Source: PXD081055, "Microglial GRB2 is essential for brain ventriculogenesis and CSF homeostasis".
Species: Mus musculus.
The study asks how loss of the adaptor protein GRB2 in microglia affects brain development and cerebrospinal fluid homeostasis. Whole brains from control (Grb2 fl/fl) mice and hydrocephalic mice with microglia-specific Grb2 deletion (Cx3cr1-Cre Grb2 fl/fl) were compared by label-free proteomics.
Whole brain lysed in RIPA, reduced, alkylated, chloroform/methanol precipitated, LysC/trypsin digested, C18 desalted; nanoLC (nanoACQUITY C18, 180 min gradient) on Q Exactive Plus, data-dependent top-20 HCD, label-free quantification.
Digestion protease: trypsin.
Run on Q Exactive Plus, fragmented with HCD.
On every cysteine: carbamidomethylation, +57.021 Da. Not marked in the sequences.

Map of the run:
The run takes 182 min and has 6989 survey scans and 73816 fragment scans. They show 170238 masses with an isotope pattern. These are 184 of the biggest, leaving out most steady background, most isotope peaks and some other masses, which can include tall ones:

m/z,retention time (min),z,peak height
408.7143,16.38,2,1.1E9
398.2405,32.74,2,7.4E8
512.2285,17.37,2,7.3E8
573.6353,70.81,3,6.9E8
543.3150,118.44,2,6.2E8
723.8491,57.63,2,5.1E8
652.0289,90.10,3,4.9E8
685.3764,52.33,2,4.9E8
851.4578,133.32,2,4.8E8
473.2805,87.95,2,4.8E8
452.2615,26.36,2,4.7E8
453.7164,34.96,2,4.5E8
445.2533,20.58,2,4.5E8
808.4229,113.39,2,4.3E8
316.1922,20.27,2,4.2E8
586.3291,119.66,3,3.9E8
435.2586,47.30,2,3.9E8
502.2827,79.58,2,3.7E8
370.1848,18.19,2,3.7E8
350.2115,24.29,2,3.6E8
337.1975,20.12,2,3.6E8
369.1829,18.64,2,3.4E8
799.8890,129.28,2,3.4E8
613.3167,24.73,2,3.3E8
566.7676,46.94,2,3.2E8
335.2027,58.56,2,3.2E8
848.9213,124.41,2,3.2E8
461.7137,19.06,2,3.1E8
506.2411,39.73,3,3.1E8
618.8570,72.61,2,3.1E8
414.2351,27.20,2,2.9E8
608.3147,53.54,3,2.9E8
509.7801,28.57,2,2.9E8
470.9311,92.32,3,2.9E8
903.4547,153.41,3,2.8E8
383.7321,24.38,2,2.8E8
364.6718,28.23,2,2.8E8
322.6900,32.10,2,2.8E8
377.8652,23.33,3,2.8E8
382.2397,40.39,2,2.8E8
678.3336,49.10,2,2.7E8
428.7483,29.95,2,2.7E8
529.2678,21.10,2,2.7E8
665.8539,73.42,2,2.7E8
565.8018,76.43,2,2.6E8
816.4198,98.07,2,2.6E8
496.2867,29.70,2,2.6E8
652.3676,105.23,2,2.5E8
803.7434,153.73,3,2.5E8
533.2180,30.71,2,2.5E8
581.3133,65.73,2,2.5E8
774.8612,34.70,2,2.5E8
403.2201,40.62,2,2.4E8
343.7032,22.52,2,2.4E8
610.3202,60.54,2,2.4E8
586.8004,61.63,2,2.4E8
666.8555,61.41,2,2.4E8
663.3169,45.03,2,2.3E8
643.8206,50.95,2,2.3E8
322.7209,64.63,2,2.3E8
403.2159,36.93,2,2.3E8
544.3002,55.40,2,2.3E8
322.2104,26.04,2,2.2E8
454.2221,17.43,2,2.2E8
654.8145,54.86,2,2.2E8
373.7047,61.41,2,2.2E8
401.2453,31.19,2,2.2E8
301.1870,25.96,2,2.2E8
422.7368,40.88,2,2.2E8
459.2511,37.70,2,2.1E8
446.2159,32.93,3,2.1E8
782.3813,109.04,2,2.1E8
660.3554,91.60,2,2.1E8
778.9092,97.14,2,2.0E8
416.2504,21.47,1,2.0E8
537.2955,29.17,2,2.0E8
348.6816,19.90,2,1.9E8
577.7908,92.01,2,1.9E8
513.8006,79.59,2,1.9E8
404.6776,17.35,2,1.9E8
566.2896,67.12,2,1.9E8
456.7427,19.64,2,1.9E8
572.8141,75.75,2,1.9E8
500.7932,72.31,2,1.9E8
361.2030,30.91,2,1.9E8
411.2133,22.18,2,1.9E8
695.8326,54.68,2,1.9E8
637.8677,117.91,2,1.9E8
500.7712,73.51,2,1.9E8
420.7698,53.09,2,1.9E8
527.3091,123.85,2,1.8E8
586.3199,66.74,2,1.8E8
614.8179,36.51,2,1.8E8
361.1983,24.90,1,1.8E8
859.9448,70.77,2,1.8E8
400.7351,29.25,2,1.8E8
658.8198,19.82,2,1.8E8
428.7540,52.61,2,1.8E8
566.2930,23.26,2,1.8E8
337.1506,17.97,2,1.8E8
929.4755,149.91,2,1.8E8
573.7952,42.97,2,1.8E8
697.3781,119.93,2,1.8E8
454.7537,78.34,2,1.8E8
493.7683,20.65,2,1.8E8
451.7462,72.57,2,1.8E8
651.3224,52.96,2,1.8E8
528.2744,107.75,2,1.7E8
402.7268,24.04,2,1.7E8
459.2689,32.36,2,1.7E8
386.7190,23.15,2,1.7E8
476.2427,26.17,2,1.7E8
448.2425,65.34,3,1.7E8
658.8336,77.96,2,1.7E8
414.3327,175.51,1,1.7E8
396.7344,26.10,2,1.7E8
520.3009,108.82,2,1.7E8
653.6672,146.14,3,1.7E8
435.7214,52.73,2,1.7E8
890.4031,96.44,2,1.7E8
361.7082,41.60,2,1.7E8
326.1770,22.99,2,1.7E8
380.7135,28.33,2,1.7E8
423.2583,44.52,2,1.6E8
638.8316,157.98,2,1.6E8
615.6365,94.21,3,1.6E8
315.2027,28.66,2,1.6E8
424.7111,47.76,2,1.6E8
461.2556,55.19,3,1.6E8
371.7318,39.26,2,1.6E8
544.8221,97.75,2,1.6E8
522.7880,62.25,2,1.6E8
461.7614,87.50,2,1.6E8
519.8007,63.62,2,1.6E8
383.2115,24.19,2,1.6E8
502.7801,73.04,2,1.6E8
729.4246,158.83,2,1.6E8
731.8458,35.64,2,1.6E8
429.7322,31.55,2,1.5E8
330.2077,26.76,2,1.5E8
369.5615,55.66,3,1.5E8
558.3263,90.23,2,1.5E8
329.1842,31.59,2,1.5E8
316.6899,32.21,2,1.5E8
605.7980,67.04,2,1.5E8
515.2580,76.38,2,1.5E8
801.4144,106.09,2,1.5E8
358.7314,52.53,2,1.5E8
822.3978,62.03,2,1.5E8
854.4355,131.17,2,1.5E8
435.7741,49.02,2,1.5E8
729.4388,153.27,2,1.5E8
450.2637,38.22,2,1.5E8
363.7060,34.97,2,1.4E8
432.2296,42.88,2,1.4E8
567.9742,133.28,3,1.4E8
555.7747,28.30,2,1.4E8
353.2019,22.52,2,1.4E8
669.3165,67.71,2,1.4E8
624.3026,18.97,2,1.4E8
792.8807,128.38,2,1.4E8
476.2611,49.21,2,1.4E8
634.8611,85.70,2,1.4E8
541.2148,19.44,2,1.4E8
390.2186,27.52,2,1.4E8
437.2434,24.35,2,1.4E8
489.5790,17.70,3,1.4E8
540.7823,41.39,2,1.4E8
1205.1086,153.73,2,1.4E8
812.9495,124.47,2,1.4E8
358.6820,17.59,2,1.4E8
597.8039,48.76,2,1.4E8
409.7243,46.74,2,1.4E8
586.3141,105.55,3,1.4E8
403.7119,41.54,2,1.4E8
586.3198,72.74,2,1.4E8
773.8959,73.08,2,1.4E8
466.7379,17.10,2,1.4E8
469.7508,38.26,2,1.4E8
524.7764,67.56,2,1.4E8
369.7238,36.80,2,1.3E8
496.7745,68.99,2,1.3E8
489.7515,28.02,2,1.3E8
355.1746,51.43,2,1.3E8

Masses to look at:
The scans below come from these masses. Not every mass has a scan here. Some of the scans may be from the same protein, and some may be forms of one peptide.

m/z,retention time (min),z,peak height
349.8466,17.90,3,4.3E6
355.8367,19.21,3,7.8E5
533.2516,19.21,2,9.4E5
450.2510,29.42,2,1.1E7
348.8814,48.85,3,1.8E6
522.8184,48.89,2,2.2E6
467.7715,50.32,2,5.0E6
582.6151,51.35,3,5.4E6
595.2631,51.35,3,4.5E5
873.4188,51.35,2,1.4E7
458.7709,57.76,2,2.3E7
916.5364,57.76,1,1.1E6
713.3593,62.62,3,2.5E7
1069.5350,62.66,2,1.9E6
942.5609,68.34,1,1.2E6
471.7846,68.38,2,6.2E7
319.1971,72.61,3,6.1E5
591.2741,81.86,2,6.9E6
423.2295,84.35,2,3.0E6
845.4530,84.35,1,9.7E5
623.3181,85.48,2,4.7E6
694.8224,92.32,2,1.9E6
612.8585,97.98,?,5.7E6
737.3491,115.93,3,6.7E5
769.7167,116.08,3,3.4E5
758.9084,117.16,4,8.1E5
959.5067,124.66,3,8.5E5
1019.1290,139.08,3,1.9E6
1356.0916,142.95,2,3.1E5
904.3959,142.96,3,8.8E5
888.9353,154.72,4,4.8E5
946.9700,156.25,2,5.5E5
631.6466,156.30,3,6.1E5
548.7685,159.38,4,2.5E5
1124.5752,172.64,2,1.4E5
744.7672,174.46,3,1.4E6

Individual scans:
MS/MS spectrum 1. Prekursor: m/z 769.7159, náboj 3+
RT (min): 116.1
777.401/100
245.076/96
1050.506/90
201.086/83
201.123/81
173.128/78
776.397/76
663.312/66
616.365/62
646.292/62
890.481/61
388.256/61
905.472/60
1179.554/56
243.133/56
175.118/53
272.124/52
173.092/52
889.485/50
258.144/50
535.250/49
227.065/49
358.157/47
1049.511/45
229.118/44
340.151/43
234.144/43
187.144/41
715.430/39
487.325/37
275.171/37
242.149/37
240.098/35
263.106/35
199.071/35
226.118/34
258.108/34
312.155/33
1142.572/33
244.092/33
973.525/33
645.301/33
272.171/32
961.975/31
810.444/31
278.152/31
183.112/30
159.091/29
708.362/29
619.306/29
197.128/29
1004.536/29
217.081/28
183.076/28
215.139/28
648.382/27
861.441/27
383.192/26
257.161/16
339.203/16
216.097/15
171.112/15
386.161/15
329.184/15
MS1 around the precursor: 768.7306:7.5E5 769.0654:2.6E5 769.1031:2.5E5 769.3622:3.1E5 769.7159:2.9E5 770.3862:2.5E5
Potential peptides:
  EAALTNEEVGADLEQVEVLQK plus a sodium ion in place of a proton (+21.982 Da), site not determined: 40%
From: Spectrin alpha chain, non-erythrocytic 1 (Sptan1, P16546), if the peptide is right
Explained peaks:
ion	m/z
a2	173.09
b2-H2O	183.08
b2	201.09
y2-H2O	257.16
y2-NH3	258.14
b3	272.12
y2	275.17
y3	388.26
y4	487.33
y5	616.37
y6	715.43
y17 2+	961.98

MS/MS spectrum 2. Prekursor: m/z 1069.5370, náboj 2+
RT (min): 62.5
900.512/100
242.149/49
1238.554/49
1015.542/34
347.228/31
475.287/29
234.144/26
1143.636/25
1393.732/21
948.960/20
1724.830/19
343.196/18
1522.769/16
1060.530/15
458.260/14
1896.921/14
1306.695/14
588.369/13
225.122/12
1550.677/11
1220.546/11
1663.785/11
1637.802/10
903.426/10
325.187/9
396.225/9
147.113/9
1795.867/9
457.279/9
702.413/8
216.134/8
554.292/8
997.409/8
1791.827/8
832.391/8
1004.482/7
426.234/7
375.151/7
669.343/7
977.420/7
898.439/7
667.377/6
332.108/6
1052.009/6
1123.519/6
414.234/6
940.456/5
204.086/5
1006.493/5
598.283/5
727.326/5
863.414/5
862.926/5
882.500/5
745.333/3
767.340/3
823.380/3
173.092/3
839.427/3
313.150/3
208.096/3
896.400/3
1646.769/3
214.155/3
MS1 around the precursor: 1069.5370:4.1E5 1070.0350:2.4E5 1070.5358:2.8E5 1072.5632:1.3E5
Potential peptides:
  LQTASDESYKDPTNIQLSK: 99%
From: a variant or close relative of Spectrin alpha chain, non-erythrocytic 1 (Sptan1, P16546)
Explained peaks:
ion	m/z
y1	147.11
int. TA	173.09
a2	214.16
y2-H2O	216.13
b2-NH3	225.12
y2	234.14
b2	242.15
int. PTN	313.15
b3-H2O	325.19
int. SDE	332.11
b3	343.20
y3	347.23
int. TASD	375.15
b4-H2O	396.23
b4	414.23
int. PTNI	426.23
y4-H2O	457.28
y4-NH3	458.26
y4	475.29
int. PTNIQ	554.29
y5	588.37
b6-H2O	598.28
int. PTNIQL	667.38
y6	702.41
b7-H2O	727.33
b7	745.33
b14-NH3 2+	767.34
b15-H2O 2+	823.38
b15 2+	832.39
y15 2+	862.93
y8-H2O	882.50
y16 2+	898.44
y8	900.51
y17-NH3 2+	940.46
y17 2+	948.96
b9-H2O	977.42
y18-NH3 2+	1004.48
y9	1015.54
precursor-H2O 2+	1060.53
b10	1123.52
y10	1143.64
b11-H2O	1220.55
b11	1238.55
y11	1306.70
y12	1393.73
y13	1522.77
y14	1637.80
b15	1663.79
y15	1724.83
b16	1791.83
y16	1795.87
y17	1896.92

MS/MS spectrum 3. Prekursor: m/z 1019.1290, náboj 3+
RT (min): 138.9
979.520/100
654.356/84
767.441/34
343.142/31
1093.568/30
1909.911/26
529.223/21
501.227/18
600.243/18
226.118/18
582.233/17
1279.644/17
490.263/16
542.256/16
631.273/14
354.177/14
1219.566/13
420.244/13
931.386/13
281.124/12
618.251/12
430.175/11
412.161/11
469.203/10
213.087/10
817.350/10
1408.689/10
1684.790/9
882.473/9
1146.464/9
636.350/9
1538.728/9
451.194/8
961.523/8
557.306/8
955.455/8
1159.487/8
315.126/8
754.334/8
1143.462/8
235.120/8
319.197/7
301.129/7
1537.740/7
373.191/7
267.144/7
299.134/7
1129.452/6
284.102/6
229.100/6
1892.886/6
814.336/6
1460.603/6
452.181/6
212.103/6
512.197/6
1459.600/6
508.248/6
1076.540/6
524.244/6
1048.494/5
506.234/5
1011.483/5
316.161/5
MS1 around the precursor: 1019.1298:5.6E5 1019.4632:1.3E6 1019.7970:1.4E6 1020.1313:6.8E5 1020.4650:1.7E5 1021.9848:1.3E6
Potential peptides:
  STSGPGMPMNWPQFEEWNPDLPHTTAK: 99%
From: Protein kinase C and casein kinase substrate in neurons protein 1 (Pacsin1, Q61644)
Explained peaks:
ion	m/z
int. NP	212.10
int. PD	213.09
int. PQ	226.12
int. MP	229.10
int. PH	235.12
int. SGPG	299.13
int. NW	301.13
b4-H2O	315.13
y3	319.20
int. PMN	343.14
int. EWN-H2O	412.16
y4	420.24
int. EWN	430.18
b6-H2O	469.20
y9 2+	490.26
int. PHTTA	508.25
int. PMNW	529.22
y5	557.31
b7-H2O	600.24
b7	618.25
int. PQFEE	631.27
y6-H2O	636.35
y6	654.36
int. PMNWPQ	754.33
y7	767.44
int. PQFEEW	817.35
y8	882.47
y16 2+	955.46
y9-H2O	961.52
y9	979.52
y17 2+	1048.49
y10-NH3	1076.54
y10	1093.57
b11-NH3	1129.45
b11	1146.46
y20 2+	1219.57
y11	1279.64
y12	1408.69
y13	1537.74
y14	1684.79
y16-NH3	1892.89
y16	1909.91

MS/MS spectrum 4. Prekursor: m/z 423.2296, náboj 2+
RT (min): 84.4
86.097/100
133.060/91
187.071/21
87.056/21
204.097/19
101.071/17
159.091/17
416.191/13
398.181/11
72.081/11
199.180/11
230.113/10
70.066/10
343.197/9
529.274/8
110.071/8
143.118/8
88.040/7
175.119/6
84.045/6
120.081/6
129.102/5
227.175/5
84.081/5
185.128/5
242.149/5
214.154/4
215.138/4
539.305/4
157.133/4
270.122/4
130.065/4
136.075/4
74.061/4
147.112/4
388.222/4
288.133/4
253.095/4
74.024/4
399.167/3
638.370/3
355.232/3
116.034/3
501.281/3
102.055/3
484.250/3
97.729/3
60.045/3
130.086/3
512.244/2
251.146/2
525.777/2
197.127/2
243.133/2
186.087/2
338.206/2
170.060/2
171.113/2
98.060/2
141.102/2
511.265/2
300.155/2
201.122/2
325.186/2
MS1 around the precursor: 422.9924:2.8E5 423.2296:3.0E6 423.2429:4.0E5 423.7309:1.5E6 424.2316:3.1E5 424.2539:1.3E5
Potential peptides:
  WTQLLAN: 98%
From: Spectrin alpha chain, non-erythrocytic 1 (Sptan1, P16546)
Explained peaks:
ion	m/z
T immonium	74.06
Q-NH3 immonium	84.05
L/I immonium	86.10
N immonium	87.06
Q immonium	101.07
y1-NH3	116.03
y1	133.06
int. LA-CO	157.13
W immonium	159.09
int. LA	185.13
y2-H2O	186.09
y2-NH3	187.07
int. LL-CO	199.18
y2	204.10
int. QL-CO	214.15
int. LL	227.18
int. TQ	230.11
int. QL	242.15
b2-H2O	270.12
b2	288.13
y3-NH3	300.16
int. TQL-H2O	325.19
int. TQL	343.20
int. QLL	355.23
b3-H2O	398.18
b3-NH3	399.17
b3	416.19
a4	501.28
b4-H2O	511.27
b4-NH3	512.24
b4	529.27

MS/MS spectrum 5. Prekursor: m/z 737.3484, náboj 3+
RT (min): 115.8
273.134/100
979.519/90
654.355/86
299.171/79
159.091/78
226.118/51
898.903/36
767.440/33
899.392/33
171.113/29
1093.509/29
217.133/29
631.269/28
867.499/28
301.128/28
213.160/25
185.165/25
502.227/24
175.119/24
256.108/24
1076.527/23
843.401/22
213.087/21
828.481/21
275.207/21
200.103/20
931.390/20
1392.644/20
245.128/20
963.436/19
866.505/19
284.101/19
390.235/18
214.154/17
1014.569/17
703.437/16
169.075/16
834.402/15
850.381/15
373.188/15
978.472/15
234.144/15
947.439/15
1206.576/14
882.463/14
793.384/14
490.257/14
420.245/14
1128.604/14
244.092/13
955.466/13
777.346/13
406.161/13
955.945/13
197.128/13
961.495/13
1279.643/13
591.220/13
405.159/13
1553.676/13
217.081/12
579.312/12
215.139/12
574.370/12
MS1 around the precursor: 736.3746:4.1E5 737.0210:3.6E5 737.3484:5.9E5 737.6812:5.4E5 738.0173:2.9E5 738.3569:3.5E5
Compared with scan 3, the neutral mass is about 845.34 Da lighter. The peaks in common include scan 3's y4, y6, y7, y8, y9, y9 2+, y11 and y16 2+. Moved by the same mass: that scan's b11 to 301.13 (b2 here).
Potential peptides:
  NWPQFEEWNPDLPHTTAK: 90%
From: Protein kinase C and casein kinase substrate in neurons protein 1 (Pacsin1, Q61644)
Explained peaks:
ion	m/z
W immonium	159.09
a2	273.13
b2-NH3	284.10
b2	301.13
int. PQF	373.19
int. FEE	406.16
y4	420.25
y9 2+	490.26
int. PQFE	502.23
int. PQFEE	631.27
y6	654.36
y7	767.44
y8	882.46
b7	931.39
y16 2+	955.47
y9-H2O	961.50
y9	979.52
y10-NH3	1076.53
y11	1279.64

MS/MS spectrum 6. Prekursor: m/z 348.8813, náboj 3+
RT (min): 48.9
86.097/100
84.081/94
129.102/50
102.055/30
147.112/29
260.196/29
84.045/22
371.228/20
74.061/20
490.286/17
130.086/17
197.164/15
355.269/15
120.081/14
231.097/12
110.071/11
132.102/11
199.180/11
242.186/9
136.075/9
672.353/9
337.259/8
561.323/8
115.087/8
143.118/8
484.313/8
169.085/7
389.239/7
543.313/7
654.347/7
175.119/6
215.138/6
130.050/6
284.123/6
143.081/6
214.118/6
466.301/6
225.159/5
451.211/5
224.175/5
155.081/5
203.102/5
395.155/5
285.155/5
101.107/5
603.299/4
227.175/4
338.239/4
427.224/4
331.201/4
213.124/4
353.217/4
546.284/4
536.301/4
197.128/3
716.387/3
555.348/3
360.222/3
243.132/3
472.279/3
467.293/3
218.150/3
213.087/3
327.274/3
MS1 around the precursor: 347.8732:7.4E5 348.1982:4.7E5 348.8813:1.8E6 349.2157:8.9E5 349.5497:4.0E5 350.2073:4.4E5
Potential peptides:
  KLLEATELK: 99%
From: Spectrin alpha chain, non-erythrocytic 1 (Sptan1, P16546)
Explained peaks:
ion	m/z
y1 2+	74.06
E-H2O immonium	84.05
K-NH3 immonium	84.08
L/I immonium	86.10
a1	101.11
E immonium	102.06
y1-H2O	129.10
y1-NH3	130.09
y1	147.11
int. LL-CO	199.18
int. TE-CO	203.10
int. TE-H2O	213.09
int. LE-CO	215.14
b2-H2O	224.18
b2-NH3	225.16
int. LL	227.18
int. TE	231.10
b2	242.19
int. LE	243.13
y2	260.20
a3	327.27
b3-H2O	337.26
b3-NH3	338.24
b3	355.27
y3-H2O	371.23
y3	389.24
b4-H2O	466.30
y4-H2O	472.28
b4	484.31
y4	490.29
y5-H2O	543.31
b5	555.35
y5	561.32
y6-H2O	672.35

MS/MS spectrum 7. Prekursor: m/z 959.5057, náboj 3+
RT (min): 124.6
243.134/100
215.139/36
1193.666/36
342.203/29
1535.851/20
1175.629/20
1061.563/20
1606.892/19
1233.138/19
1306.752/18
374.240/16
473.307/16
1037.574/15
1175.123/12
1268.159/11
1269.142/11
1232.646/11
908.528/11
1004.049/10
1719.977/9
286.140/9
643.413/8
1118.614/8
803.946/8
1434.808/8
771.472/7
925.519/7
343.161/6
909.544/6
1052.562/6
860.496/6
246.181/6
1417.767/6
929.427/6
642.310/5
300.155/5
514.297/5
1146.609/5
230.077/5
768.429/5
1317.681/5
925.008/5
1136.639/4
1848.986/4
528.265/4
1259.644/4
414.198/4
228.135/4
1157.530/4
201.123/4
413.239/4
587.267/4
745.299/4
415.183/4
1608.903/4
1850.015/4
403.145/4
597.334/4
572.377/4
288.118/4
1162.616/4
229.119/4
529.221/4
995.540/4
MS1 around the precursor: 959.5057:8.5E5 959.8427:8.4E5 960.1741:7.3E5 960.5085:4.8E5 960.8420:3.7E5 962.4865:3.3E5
Potential peptides:
  LEVADGGLDSAELATQLGVEHQAVVGAVK: 99%
From: Phenylalanine--tRNA ligase alpha subunit (Farsa, Q8C0C7)
Explained peaks:
ion	m/z
int. EV-CO	201.12
a2	215.14
int. GGL	228.14
int. EV	229.12
int. DGG	230.08
b2	243.13
y2	246.18
int. VAD	286.14
int. SAE	288.12
int. EVA	300.16
b3	342.20
int. VADG	343.16
y4	374.24
int. DSAE	403.15
b4	413.24
int. EVAD	415.18
y5	473.31
b5	528.27
y6	572.38
y12 2+	597.33
b7	642.31
y7	643.41
y15 2+	768.43
y8	771.47
y16 2+	803.95
y17 2+	860.50
y9	908.53
y18 2+	925.01
y20-NH3 2+	995.54
y20 2+	1004.05
y10	1037.57
y21-H2O 2+	1052.56
y21 2+	1061.56
y11	1136.64
y23 2+	1146.61
b12	1157.53
y24 2+	1175.12
y24 2+ iso1	1175.63
y12	1193.67
y25 2+	1232.65
y25 2+ iso1	1233.14
y26-NH3 2+	1259.64
y26 2+	1268.16
y13	1306.75
y27 2+	1317.68
y14-NH3	1417.77
y14	1434.81
y15	1535.85
y16	1606.89
y17	1719.98

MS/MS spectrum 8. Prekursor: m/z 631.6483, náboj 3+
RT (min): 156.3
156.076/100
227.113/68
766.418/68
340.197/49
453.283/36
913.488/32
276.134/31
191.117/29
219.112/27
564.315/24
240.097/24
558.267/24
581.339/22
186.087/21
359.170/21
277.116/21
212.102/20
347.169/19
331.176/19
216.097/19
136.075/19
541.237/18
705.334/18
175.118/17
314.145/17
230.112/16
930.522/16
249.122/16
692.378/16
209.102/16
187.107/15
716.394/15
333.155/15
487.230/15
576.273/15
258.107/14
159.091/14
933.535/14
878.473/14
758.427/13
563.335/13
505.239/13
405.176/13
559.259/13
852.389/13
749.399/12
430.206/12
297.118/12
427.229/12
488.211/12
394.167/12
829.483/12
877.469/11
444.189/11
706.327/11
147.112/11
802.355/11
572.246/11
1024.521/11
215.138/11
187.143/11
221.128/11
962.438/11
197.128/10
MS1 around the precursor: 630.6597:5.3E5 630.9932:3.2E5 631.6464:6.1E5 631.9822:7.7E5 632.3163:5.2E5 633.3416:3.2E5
Potential peptides:
  AGTFQAFEQFGQQLLAH: 99%
From: Spectrin alpha chain, non-erythrocytic 1 (Sptan1, P16546)
Explained peaks:
ion	m/z
y1	156.08
int. GQ	186.09
int. AF-CO	191.12
y2-H2O	209.10
b3-H2O	212.10
int. AF	219.11
int. TF-CO	221.13
y2	227.11
b3	230.11
int. EQ-H2O	240.10
int. TF	249.12
int. EQ	258.11
int. FQ	276.13
int. FE	277.12
int. GQQ	314.15
int. QFG	333.16
y3	340.20
int. FQA	347.17
b4-H2O	359.17
int. FEQ	405.18
int. GQQL	427.23
y4	453.28
b5-H2O	487.23
b5-NH3	488.21
b5	505.24
b6-H2O	558.27
y5-NH3	564.32
b6	576.27
y5	581.34
b7-H2O	705.33
y7-NH3	749.40
y7	766.42
b8	852.39
y8	913.49
b9-H2O	962.44
y9-NH3	1024.52

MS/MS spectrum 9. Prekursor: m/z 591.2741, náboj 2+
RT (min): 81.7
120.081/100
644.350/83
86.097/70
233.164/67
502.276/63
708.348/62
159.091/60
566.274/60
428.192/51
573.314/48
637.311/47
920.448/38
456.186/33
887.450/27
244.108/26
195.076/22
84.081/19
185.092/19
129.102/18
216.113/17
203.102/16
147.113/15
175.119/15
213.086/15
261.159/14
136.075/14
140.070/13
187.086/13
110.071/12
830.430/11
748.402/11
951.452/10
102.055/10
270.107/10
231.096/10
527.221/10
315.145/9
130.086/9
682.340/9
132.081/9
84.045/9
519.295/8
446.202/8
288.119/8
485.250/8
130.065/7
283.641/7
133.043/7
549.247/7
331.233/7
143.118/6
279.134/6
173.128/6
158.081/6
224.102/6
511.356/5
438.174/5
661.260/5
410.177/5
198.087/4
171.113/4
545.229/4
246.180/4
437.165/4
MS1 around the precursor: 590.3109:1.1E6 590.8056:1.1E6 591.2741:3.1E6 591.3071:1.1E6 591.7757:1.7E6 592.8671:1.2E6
Potential peptides:
  ETGWAAPFM[Oxidation]R: 99%
From: Synaptophysin (Syp, Q62277)
Explained peaks:
ion	m/z
E-H2O immonium	84.05
a1	102.06
F immonium	120.08
W immonium	159.09
y1	175.12
a2	203.10
b2-H2O	213.09
b2	231.10
b3-H2O	270.11
b3	288.12
int. GWA	315.15
b4-H2O	456.19
y4-CH4SO	502.28
b5-H2O	527.22
b5	545.23
y4-NH3	549.25
y4	566.27
y5-CH4SO	573.31
y5	637.31
y6-CH4SO	644.35
y6	708.35
y7-CH4SO	830.43
y8-CH4SO	887.45
y8	951.45

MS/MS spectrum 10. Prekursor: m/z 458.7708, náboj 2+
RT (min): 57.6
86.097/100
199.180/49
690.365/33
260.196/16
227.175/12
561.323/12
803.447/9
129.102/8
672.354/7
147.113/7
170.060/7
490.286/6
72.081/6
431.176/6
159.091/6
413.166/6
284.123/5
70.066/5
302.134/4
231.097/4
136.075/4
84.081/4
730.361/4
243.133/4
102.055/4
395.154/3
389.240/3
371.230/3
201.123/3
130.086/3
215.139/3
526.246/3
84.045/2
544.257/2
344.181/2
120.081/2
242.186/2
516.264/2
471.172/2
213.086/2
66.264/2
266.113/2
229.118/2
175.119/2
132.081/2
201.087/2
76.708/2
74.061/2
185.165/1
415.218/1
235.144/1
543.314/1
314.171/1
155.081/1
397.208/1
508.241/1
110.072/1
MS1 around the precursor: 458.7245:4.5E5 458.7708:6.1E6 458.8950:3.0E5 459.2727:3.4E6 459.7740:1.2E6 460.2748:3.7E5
Compared with scan 6, the neutral mass is about 128.10 Da lighter. Shared peaks include that scan's y1, y2, y3, y4 and y5. Moved by the same mass: that scan's b3 to 227.18 (b2 here).
Potential peptides:
  LLEATELK: 99%
From: Spectrin alpha chain, non-erythrocytic 1 (Sptan1, P16546)
Explained peaks:
ion	m/z
T immonium	74.06
E-H2O immonium	84.05
K-NH3 immonium	84.08
L/I immonium	86.10
E immonium	102.06
y1-H2O	129.10
y1-NH3	130.09
y1	147.11
a2	199.18
int. EA	201.09
int. TE-H2O	213.09
int. LE-CO	215.14
b2	227.18
int. TE	231.10
y2-H2O	242.19
int. LE	243.13
y2	260.20
int. EAT-H2O	284.12
int. EAT	302.13
int. LEA	314.17
int. TEL	344.18
y3-H2O	371.23
y3	389.24
int. LEAT	415.22
int. EATE	431.18
y4	490.29
y5-H2O	543.31
y5	561.32
y6-H2O	672.35
y6	690.37
y7	803.45

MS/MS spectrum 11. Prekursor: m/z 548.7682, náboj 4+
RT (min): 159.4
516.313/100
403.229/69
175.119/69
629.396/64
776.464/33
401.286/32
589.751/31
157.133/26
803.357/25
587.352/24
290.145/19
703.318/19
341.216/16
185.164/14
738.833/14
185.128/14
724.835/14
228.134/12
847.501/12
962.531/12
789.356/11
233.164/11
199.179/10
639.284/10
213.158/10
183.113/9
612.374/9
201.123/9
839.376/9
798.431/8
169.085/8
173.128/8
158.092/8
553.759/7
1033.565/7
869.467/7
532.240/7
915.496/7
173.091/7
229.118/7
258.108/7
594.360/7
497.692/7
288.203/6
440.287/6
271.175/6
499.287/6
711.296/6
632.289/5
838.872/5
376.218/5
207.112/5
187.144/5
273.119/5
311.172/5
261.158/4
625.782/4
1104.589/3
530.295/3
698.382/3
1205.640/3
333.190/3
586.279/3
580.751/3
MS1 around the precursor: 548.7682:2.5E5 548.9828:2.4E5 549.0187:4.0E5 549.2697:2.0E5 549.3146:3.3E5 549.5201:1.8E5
Potential peptides:
  ALINADELANDVAGAEALLDR and a calcium ion in place of two protons (+37.947 Da), position not fixed by the fragments: 40%
From: Spectrin alpha chain, non-erythrocytic 1 (Sptan1, P16546), if the peptide is right
Explained peaks:
ion	m/z
a2	157.13
y1-NH3	158.09
y1	175.12
b2	185.13
int. VAG	228.13
int. GAE	258.11
y2-NH3	273.12
y2	290.15
int. LIN	341.22
y3	403.23
y4-NH3	499.29
y4	516.31
y5	587.35
y6-H2O	698.38
y9	915.50

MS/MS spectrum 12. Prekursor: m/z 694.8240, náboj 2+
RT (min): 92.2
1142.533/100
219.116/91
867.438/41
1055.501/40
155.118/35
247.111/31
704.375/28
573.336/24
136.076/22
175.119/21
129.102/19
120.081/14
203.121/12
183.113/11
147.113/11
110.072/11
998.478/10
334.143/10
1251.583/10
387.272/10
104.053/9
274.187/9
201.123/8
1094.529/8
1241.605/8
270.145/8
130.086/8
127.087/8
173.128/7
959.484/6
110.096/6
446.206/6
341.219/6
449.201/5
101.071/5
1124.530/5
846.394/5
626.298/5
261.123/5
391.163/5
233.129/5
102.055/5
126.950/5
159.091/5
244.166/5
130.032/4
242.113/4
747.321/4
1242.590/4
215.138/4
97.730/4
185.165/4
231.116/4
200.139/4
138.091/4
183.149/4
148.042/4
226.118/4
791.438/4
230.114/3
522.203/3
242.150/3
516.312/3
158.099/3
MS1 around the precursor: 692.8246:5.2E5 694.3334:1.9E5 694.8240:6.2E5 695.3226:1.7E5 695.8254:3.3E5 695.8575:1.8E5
Potential peptides:
  M[Oxidation]VSGMYMGELVR: 99%
From: Hexokinase-1 (Hk1, P17710)
Explained peaks:
ion	m/z
E immonium	102.06
M immonium	104.05
Y immonium	136.08
y1	175.12
b2-CH4SO	183.11
a2	219.12
b2	247.11
b3-CH4SO	270.15
y2	274.19
b3	334.14
y3	387.27
b4	391.16
y4	516.31
b5	522.20
y5	573.34
y6	704.38
y7	867.44
y8	998.48
y9	1055.50
y10-H2O	1124.53
y10	1142.53
y11	1241.61

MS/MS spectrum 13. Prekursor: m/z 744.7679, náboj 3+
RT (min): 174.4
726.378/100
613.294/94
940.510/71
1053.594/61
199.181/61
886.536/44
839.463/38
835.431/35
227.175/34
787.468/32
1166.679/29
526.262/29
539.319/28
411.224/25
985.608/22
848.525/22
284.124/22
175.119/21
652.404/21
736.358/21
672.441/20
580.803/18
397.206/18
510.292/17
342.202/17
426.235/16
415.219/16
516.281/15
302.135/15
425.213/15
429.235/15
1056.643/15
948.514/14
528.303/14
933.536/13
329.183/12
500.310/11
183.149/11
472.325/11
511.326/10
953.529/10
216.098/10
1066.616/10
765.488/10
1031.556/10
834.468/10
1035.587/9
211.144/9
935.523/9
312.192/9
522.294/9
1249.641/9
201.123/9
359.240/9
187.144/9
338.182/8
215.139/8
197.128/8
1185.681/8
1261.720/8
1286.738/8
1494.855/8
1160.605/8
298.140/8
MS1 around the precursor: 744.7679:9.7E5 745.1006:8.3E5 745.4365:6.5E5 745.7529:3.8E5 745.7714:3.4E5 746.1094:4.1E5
Potential peptides:
  LIDSVPLTNLLLTLLSTSYR: 99%
From: E3 ubiquitin-protein ligase UBR4 (Ubr4, A2AN08)
Explained peaks:
ion	m/z
y1	175.12
int. PL-CO	183.15
int. LT-CO	187.14
int. VP	197.13
a2	199.18
int. LS	201.12
int. PL	211.14
int. LT	215.14
int. TN	216.10
b2	227.18
int. DSV-H2O	284.12
int. DSV	302.14
int. PLT	312.19
int. LTN	329.18
y2	338.18
b3	342.20
b4-H2O	411.22
int. IDSV	415.22
y3	425.21
int. PLTN	426.24
b4	429.24
a5	500.31
b5-H2O	510.29
y4	526.26
b5	528.30
int. PLTNL	539.32
y5	613.29
int. PLTNLL	652.40
y6	726.38
y7	839.46
b9-H2O	935.52
y8	940.51
b9	953.53
y9-H2O	1035.59
y9	1053.59
b10	1066.62
y10	1166.68
y13	1494.86
Further peaks fit a co-eluting peptide: VHAELADVLTEAVVDSILAIR, 3+, precursor 745.42. Ions: y3 359.24, y4 472.33, y6 672.44, b7 736.36, y7 787.47, b8 835.43, y8 886.54, b9 948.51, y9 985.61, y10 1056.64, y11 1185.68, b12 1249.64, y12 1286.74

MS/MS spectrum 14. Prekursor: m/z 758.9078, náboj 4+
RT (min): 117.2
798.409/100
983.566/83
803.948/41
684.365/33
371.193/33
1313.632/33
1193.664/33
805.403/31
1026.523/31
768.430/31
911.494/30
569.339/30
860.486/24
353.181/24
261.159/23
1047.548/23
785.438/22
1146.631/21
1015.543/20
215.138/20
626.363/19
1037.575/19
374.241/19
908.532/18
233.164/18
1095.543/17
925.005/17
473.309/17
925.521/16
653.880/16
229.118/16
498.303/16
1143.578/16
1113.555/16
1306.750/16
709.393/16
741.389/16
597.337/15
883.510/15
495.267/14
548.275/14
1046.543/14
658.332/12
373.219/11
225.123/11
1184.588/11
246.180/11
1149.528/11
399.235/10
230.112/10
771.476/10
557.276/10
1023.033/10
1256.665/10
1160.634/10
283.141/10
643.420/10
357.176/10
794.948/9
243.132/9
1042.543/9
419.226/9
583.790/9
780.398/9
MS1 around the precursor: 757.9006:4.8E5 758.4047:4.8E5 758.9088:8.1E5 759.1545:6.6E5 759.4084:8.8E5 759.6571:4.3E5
Relative to scan 7, the neutral mass is about 156.11 Da heavier. The peaks in common include scan 7's y10, y12, y12 2+, y13, y15 2+, y16 2+, y17 2+ and y18 2+. Shifted by that mass: that scan's b2 to 399.24 (b3 here), b3 to 498.30 (b4 here), b4 to 569.34 (b5 here), b5 to 684.37 (b6 here), b7 to 798.41 (b8 here).
Potential peptides:
  RLEVADGGLDSAELATQLGVEHQAVVGAVK: 99%
From: Phenylalanine--tRNA ligase alpha subunit (Farsa, Q8C0C7)
Explained peaks:
ion	m/z
int. LE-CO	215.14
int. LE-H2O	225.12
int. EV	229.12
int. TQ	230.11
int. LE	243.13
y2	246.18
y4	374.24
b3	399.24
y5	473.31
b4	498.30
b11-H2O 2+	548.28
b11 2+	557.28
b5	569.34
b12-H2O 2+	583.79
y12 2+	597.34
y7	643.42
y13 2+	653.88
b6	684.37
y14-NH3 2+	709.39
b7	741.39
y15 2+	768.43
y8	771.48
b8-H2O	780.40
y16-H2O 2+	794.95
b8	798.41
y16 2+	803.95
y17 2+	860.49
y9	908.53
b9	911.49
y18 2+	925.01
b10	1026.52
y10	1037.58
b11-H2O	1095.54
b11	1113.56
b12	1184.59
y12	1193.66
y13	1306.75
b13	1313.63

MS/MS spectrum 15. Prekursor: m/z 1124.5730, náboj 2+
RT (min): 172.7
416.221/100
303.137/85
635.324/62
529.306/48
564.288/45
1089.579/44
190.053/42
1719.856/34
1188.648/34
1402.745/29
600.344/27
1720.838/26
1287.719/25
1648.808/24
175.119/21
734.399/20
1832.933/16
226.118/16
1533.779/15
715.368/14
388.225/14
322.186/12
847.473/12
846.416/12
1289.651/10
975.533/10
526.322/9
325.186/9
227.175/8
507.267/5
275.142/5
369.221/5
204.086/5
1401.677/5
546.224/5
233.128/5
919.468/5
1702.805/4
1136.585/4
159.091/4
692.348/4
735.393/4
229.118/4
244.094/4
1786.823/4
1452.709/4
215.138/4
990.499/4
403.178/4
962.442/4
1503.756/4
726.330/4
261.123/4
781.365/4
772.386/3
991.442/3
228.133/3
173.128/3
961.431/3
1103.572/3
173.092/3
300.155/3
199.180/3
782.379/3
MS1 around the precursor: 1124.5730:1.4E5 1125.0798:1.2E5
Potential peptides:
  [Acetyl]-M[Oxidation]LLLADMDVVNQLVAGGQFR: 99%
From: Synaptophysin (Syp, Q62277)
Explained peaks:
ion	m/z
y1	175.12
b1	190.05
int. LL-CO	199.18
int. LL	227.18
int. VAG	228.13
a2	275.14
int. LAD	300.16
b2	303.14
y2	322.19
a3	388.23
b3	416.22
y4	507.27
b4	529.31
y5	564.29
b5	600.34
y6	635.32
b6	715.37
y7	734.40
b7	846.42
y8	847.47
b8	961.43
b8 iso1	962.44
y9	975.53
y10	1089.58
y11	1188.65
y12	1287.72
b12	1401.68
y13	1402.75
y14	1533.78
y15	1648.81
y16-NH3	1702.81
y16	1719.86
y17	1832.93

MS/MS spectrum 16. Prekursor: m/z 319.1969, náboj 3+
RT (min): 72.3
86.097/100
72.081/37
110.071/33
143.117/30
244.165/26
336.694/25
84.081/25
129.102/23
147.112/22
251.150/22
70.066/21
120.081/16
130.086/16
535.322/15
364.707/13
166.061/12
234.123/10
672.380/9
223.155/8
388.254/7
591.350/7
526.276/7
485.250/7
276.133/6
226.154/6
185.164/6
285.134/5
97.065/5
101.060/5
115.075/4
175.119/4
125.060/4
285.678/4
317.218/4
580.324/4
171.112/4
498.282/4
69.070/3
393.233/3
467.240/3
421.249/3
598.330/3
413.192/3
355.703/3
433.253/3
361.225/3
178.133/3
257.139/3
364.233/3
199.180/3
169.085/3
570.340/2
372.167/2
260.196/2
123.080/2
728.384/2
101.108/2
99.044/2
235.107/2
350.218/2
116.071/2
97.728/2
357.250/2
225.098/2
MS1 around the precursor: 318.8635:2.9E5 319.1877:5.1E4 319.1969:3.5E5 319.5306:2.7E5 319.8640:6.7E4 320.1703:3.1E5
Potential peptides:
  AVIHFAGLK: 98%
From: UDP-glucose 4-epimerase (Gale, Q8R059)
Explained peaks:
ion	m/z
V immonium	72.08
K-NH3 immonium	84.08
L/I immonium	86.10
K immonium	101.11
H immonium	110.07
F immonium	120.08
y1-H2O	129.10
y1-NH3	130.09
a2	143.12
y1	147.11
b2	171.11
int. IH-CO	223.16
int. IH	251.15
int. HF-CO	257.14
y2	260.20
int. FAG	276.13
int. HF	285.13
y3	317.22
y6 2+	336.69
int. VIH	350.22
y4	388.25
y7 2+	393.23
int. HFAG	413.19
y5	535.32
y6	672.38

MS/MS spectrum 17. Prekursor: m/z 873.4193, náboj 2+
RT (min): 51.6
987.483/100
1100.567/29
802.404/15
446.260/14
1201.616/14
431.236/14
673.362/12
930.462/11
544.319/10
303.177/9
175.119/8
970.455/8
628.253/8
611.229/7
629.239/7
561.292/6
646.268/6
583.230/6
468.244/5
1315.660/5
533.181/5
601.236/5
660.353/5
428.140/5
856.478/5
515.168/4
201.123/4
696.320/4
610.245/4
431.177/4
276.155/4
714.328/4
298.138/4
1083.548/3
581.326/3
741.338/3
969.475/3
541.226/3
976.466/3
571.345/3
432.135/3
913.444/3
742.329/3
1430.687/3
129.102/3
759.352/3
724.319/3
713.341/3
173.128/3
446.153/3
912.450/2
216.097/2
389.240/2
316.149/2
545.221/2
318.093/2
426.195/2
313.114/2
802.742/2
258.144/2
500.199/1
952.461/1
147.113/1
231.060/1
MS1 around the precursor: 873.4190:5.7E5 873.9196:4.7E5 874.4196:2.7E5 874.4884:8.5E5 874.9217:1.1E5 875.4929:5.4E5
Potential peptides:
  LSDDNTIGQEEIQQR: 99%
From: Spectrin alpha chain, non-erythrocytic 1 (Sptan1, P16546)
Explained peaks:
ion	m/z
a2	173.13
y1	175.12
b2	201.12
int. NT	216.10
int. DD	231.06
b3-H2O	298.14
y2	303.18
b3	316.15
int. SDD	318.09
b4	431.18
y3	431.24
int. SDDN	432.14
int. DDNT	446.15
y4	544.32
b5	545.22
b6-H2O	628.25
b6-NH3	629.24
b6	646.27
y5	673.36
b7-H2O	741.34
b7-NH3	742.33
b7	759.35
y6	802.40
y7-H2O	912.45
y7-NH3	913.44
y7	930.46
y8-H2O	969.48
y8-NH3	970.46
y8	987.48
y9-NH3	1083.55
y9	1100.57
y10	1201.62
y11	1315.66
y12	1430.69

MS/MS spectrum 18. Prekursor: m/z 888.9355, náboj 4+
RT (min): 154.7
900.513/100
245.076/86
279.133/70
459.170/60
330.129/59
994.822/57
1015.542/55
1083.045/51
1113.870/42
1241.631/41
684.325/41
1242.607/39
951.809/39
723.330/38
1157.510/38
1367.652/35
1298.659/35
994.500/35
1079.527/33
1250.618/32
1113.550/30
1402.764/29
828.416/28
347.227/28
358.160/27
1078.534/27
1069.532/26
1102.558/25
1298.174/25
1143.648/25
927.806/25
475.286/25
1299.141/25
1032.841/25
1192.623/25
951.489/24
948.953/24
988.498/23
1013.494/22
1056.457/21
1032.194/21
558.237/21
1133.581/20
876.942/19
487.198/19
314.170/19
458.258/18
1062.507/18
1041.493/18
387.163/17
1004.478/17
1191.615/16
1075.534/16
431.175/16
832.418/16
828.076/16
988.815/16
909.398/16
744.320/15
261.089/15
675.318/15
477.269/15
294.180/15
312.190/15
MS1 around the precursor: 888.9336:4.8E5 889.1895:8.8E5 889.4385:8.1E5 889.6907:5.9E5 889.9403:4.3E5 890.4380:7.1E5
Compared with scan 2, this peptide measures about 1414.65 Da heavier. Shared peaks include scan 2's y3, y4, y8, y9, y10 and y17 2+.
Potential peptides:
  DVDEIEAWISEKLQTASDESYKDPTNIQLSK: 99%
From: a variant or close relative of Spectrin alpha chain, non-erythrocytic 1 (Sptan1, P16546)
Explained peaks:
ion	m/z
int. IEA	314.17
b3	330.13
y3	347.23
int. DEI	358.16
a4	431.18
y4-NH3	458.26
b4	459.17
y4	475.29
y22 3+	828.08
y22 3+ iso1	828.42
y8	900.51
y24 3+	927.81
y17 2+	948.95
y25 3+	951.49
y26 3+	994.50
y18-NH3 2+	1004.48
y9	1015.54
y27 3+	1032.19
y19 2+	1069.53
y29 3+	1113.55
y20 2+	1133.58
y10	1143.65
y22 2+	1241.63
y23 2+	1298.17

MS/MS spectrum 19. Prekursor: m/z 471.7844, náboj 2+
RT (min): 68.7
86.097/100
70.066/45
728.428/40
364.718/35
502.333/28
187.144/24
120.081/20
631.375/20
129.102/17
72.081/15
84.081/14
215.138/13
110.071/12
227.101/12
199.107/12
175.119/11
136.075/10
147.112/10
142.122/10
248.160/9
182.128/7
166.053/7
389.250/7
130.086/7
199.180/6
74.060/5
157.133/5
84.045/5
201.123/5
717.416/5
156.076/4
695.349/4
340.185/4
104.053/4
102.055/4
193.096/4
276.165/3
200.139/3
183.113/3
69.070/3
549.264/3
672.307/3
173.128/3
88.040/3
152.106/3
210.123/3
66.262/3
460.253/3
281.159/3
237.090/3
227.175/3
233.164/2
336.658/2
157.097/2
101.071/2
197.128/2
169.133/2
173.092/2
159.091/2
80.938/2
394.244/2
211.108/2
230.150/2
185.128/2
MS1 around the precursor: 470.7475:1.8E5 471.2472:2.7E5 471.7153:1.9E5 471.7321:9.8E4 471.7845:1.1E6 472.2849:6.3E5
Potential peptides:
  ITPELLTR: 99%
From: Hexokinase-1 (Hk1, P17710)
Explained peaks:
ion	m/z
P immonium	70.07
T immonium	74.06
E-H2O immonium	84.05
L/I immonium	86.10
E immonium	102.06
y1	175.12
a2	187.14
b2-H2O	197.13
int. TP	199.11
int. LL-CO	199.18
b2	215.14
int. PE	227.10
int. LL	227.18
y2	276.17
int. PEL	340.19
y6 2+	364.72
y3	389.25
y4	502.33
y5	631.38
y6	728.43

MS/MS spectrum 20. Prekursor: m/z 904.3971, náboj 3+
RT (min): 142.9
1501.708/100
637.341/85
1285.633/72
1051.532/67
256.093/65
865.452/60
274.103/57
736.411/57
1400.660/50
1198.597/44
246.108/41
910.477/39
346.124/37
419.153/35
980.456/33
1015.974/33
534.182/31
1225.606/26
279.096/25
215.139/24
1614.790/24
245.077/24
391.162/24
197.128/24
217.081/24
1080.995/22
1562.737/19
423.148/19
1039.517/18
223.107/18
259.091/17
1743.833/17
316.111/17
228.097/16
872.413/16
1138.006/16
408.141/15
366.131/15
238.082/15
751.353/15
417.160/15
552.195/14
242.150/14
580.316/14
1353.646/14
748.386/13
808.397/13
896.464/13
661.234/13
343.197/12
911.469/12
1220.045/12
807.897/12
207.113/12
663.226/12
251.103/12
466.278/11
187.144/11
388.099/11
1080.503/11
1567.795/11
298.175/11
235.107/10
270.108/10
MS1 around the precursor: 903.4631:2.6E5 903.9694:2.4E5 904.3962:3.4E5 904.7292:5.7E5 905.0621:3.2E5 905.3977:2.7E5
Potential peptides:
  [Acetyl]-SGSYDEASEEITDSFWEVGNYKR: 99%
From: Protein kinase C and casein kinase substrate in neurons protein 1 (Pacsin1, Q61644)
Explained peaks:
ion	m/z
int. IT-CO	187.14
int. IT-H2O	197.13
int. SF-CO	207.11
int. IT	215.14
int. SE	217.08
int. SY-CO	223.11
int. SF	235.11
int. DE	245.08
a3	246.11
int. SY	251.10
b3-H2O	256.09
int. EE	259.09
b3	274.10
int. YD	279.10
int. DEA	316.11
int. SEE	346.12
int. SYD	366.13
int. YDE	408.14
int. EASE	417.16
b4-H2O	419.15
int. GSYD	423.15
y3	466.28
b5-H2O	534.18
b5	552.20
y4	580.32
y5	637.34
b6-H2O	663.23
y6	736.41
y12 2+	751.35
y13 2+	807.90
y13 2+ iso1	808.40
y7	865.45
y14 2+	872.41
y16 2+	980.46
y17 2+	1015.97
y8	1051.53
y18 2+	1080.50
y18 2+ iso1	1081.00
y19 2+	1138.01
y9	1198.60
y10	1285.63
y11	1400.66
y12	1501.71
y13	1614.79
y14	1743.83

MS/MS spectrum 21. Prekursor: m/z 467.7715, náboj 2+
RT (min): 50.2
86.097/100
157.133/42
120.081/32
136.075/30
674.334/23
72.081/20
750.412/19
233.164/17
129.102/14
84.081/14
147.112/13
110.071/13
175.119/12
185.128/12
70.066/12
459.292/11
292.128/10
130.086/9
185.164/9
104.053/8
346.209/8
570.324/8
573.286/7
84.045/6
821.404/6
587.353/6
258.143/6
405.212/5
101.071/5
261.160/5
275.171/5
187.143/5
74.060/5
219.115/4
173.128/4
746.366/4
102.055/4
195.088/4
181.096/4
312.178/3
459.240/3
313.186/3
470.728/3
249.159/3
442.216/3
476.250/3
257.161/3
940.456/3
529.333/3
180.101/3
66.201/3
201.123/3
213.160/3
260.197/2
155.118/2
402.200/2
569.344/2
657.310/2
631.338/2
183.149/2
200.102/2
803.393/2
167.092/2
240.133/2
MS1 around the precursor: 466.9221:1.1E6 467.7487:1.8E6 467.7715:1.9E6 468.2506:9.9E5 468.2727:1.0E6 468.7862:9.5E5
Potential peptides:
  ALYQLAQK: 99%
From: Phenylalanine--tRNA ligase alpha subunit (Farsa, Q8C0C7)
Explained peaks:
ion	m/z
Q-NH3 immonium	84.05
K-NH3 immonium	84.08
L/I immonium	86.10
Q immonium	101.07
y1-H2O	129.10
y1-NH3	130.09
Y immonium	136.08
y1	147.11
a2	157.13
b2	185.13
int. AQ	200.10
y2-H2O	257.16
y2-NH3	258.14
y2	275.17
int. YQ	292.13
int. QLA	313.19
y3	346.21
int. LYQ	405.21
y4	459.29
b4	476.25
y5-NH3	570.32
y5	587.35
y6	750.41

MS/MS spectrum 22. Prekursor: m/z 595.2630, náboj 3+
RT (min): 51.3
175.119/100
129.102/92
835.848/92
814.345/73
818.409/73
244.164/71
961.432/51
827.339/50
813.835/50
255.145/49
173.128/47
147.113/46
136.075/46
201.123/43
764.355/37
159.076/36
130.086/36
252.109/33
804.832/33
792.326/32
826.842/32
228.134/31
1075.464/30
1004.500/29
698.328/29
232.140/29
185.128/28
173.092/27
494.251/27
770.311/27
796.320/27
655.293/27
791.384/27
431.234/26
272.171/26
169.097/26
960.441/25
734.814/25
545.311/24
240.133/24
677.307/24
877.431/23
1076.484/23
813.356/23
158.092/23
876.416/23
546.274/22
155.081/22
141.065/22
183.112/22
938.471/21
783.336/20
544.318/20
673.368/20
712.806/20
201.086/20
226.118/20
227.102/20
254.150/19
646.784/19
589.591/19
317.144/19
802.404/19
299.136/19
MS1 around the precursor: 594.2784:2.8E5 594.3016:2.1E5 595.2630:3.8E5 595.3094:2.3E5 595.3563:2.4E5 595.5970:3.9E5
Potential peptides: not identified

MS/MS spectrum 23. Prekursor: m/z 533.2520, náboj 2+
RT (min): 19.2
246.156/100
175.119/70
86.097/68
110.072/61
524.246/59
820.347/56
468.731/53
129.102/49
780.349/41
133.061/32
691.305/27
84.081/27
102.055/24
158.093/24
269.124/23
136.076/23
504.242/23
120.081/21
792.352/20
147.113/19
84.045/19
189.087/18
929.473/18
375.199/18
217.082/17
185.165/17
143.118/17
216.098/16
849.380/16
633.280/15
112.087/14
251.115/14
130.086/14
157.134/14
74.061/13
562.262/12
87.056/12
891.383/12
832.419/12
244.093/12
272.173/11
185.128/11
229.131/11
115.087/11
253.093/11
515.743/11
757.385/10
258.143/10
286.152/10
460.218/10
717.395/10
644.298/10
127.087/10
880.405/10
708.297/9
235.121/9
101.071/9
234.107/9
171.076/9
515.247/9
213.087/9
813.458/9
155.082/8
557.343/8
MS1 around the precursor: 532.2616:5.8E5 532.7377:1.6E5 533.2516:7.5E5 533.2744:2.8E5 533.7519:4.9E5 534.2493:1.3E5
Potential peptides:
  ERFEEEAR: 99%
From: Neurofilament medium polypeptide (Nefm, P08553)
Explained peaks:
ion	m/z
E-H2O immonium	84.05
a1	102.06
R-NH3 immonium	112.09
F immonium	120.08
y1-NH3	158.09
y1	175.12
y2-NH3	229.13
y2	246.16
b2-NH3	269.12
b2	286.15
y3	375.20
y7-NH3 2+	460.22
y7 2+	468.73
y4	504.24
precursor-H2O 2+	524.25
b4	562.26
y5	633.28
b5	691.31
y6	780.35
a6	792.35
b6	820.35
b7	891.38

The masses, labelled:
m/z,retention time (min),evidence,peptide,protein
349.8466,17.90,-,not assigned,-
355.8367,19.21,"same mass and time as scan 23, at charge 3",ERFEEEAR,Nefm
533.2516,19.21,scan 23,ERFEEEAR,Nefm
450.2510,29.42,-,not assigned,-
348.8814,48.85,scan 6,KLLEATELK,Sptan1
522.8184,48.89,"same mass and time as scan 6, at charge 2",KLLEATELK,Sptan1
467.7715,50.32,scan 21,ALYQLAQK,Farsa
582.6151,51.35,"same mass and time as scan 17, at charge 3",LSDDNTIGQEEIQQR,Sptan1
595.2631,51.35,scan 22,not assigned,-
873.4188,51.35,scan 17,LSDDNTIGQEEIQQR,Sptan1
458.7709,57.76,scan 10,LLEATELK,Sptan1
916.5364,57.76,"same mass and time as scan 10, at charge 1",LLEATELK,Sptan1
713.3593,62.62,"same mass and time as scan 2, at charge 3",LQTASDESYKDPTNIQLSK,a variant or close relative of Sptan1
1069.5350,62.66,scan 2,LQTASDESYKDPTNIQLSK,a variant or close relative of Sptan1
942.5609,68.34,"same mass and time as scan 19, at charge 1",ITPELLTR,Hk1
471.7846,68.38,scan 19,ITPELLTR,Hk1
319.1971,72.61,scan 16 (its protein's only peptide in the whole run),AVIHFAGLK,Gale (rests on one peptide)
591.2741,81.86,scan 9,ETGWAAPFM[Oxidation]R,Syp
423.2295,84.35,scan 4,WTQLLAN,Sptan1
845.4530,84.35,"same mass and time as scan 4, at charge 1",WTQLLAN,Sptan1
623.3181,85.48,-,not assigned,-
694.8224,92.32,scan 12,M[Oxidation]VSGMYMGELVR,Hk1
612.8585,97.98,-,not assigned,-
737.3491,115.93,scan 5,NWPQFEEWNPDLPHTTAK,Pacsin1
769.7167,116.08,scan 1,EAALTNEEVGADLEQVEVLQK with a sodium ion in place of a proton (+21.982 Da); the site is not settled (only a guess),"Sptan1, if the peptide is right"
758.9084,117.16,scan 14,RLEVADGGLDSAELATQLGVEHQAVVGAVK,Farsa
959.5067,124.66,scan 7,LEVADGGLDSAELATQLGVEHQAVVGAVK,Farsa
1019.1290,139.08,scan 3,STSGPGMPMNWPQFEEWNPDLPHTTAK,Pacsin1
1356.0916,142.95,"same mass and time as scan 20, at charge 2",[Acetyl]-SGSYDEASEEITDSFWEVGNYKR,Pacsin1
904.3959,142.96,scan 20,[Acetyl]-SGSYDEASEEITDSFWEVGNYKR,Pacsin1
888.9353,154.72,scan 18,DVDEIEAWISEKLQTASDESYKDPTNIQLSK,a variant or close relative of Sptan1
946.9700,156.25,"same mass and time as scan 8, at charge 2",AGTFQAFEQFGQQLLAH,Sptan1
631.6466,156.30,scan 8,AGTFQAFEQFGQQLLAH,Sptan1
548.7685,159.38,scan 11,"ALINADELANDVAGAEALLDR, carrying a calcium ion in place of two protons (+37.947 Da) at an undetermined site (only a guess)","Sptan1, if the peptide is right"
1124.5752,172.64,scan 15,[Acetyl]-M[Oxidation]LLLADMDVVNQLVAGGQFR,Syp
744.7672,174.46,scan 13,LIDSVPLTNLLLTLLSTSYR,Ubr4

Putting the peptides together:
- Scans 2, 4, 6, 8, 10, 17 and 18: 7 peptides of Spectrin alpha chain, non-erythrocytic 1 (Sptan1, P16546) or of its close relatives. Scans 1 and 11 may belong here too.
- Scans 3, 5 and 20: 3 peptides of Protein kinase C and casein kinase substrate in neurons protein 1 (Pacsin1, Q61644). These scans cover residues 2-24 and 286-312 of its 441 residues.
- Scans 7, 14 and 21: 3 peptides of Phenylalanine--tRNA ligase alpha subunit (Farsa, Q8C0C7). These scans cover residues 13-42 and 335-342 of its 508 residues.
- Scans 9 and 15: 2 peptides of Synaptophysin (Syp, Q62277). These scans cover residues 1-20 and 226-235 of its 314 residues.
- Scans 12 and 19: 2 peptides of Hexokinase-1 (Hk1, P17710). These scans cover residues 352-363 and 380-387 of its 974 residues.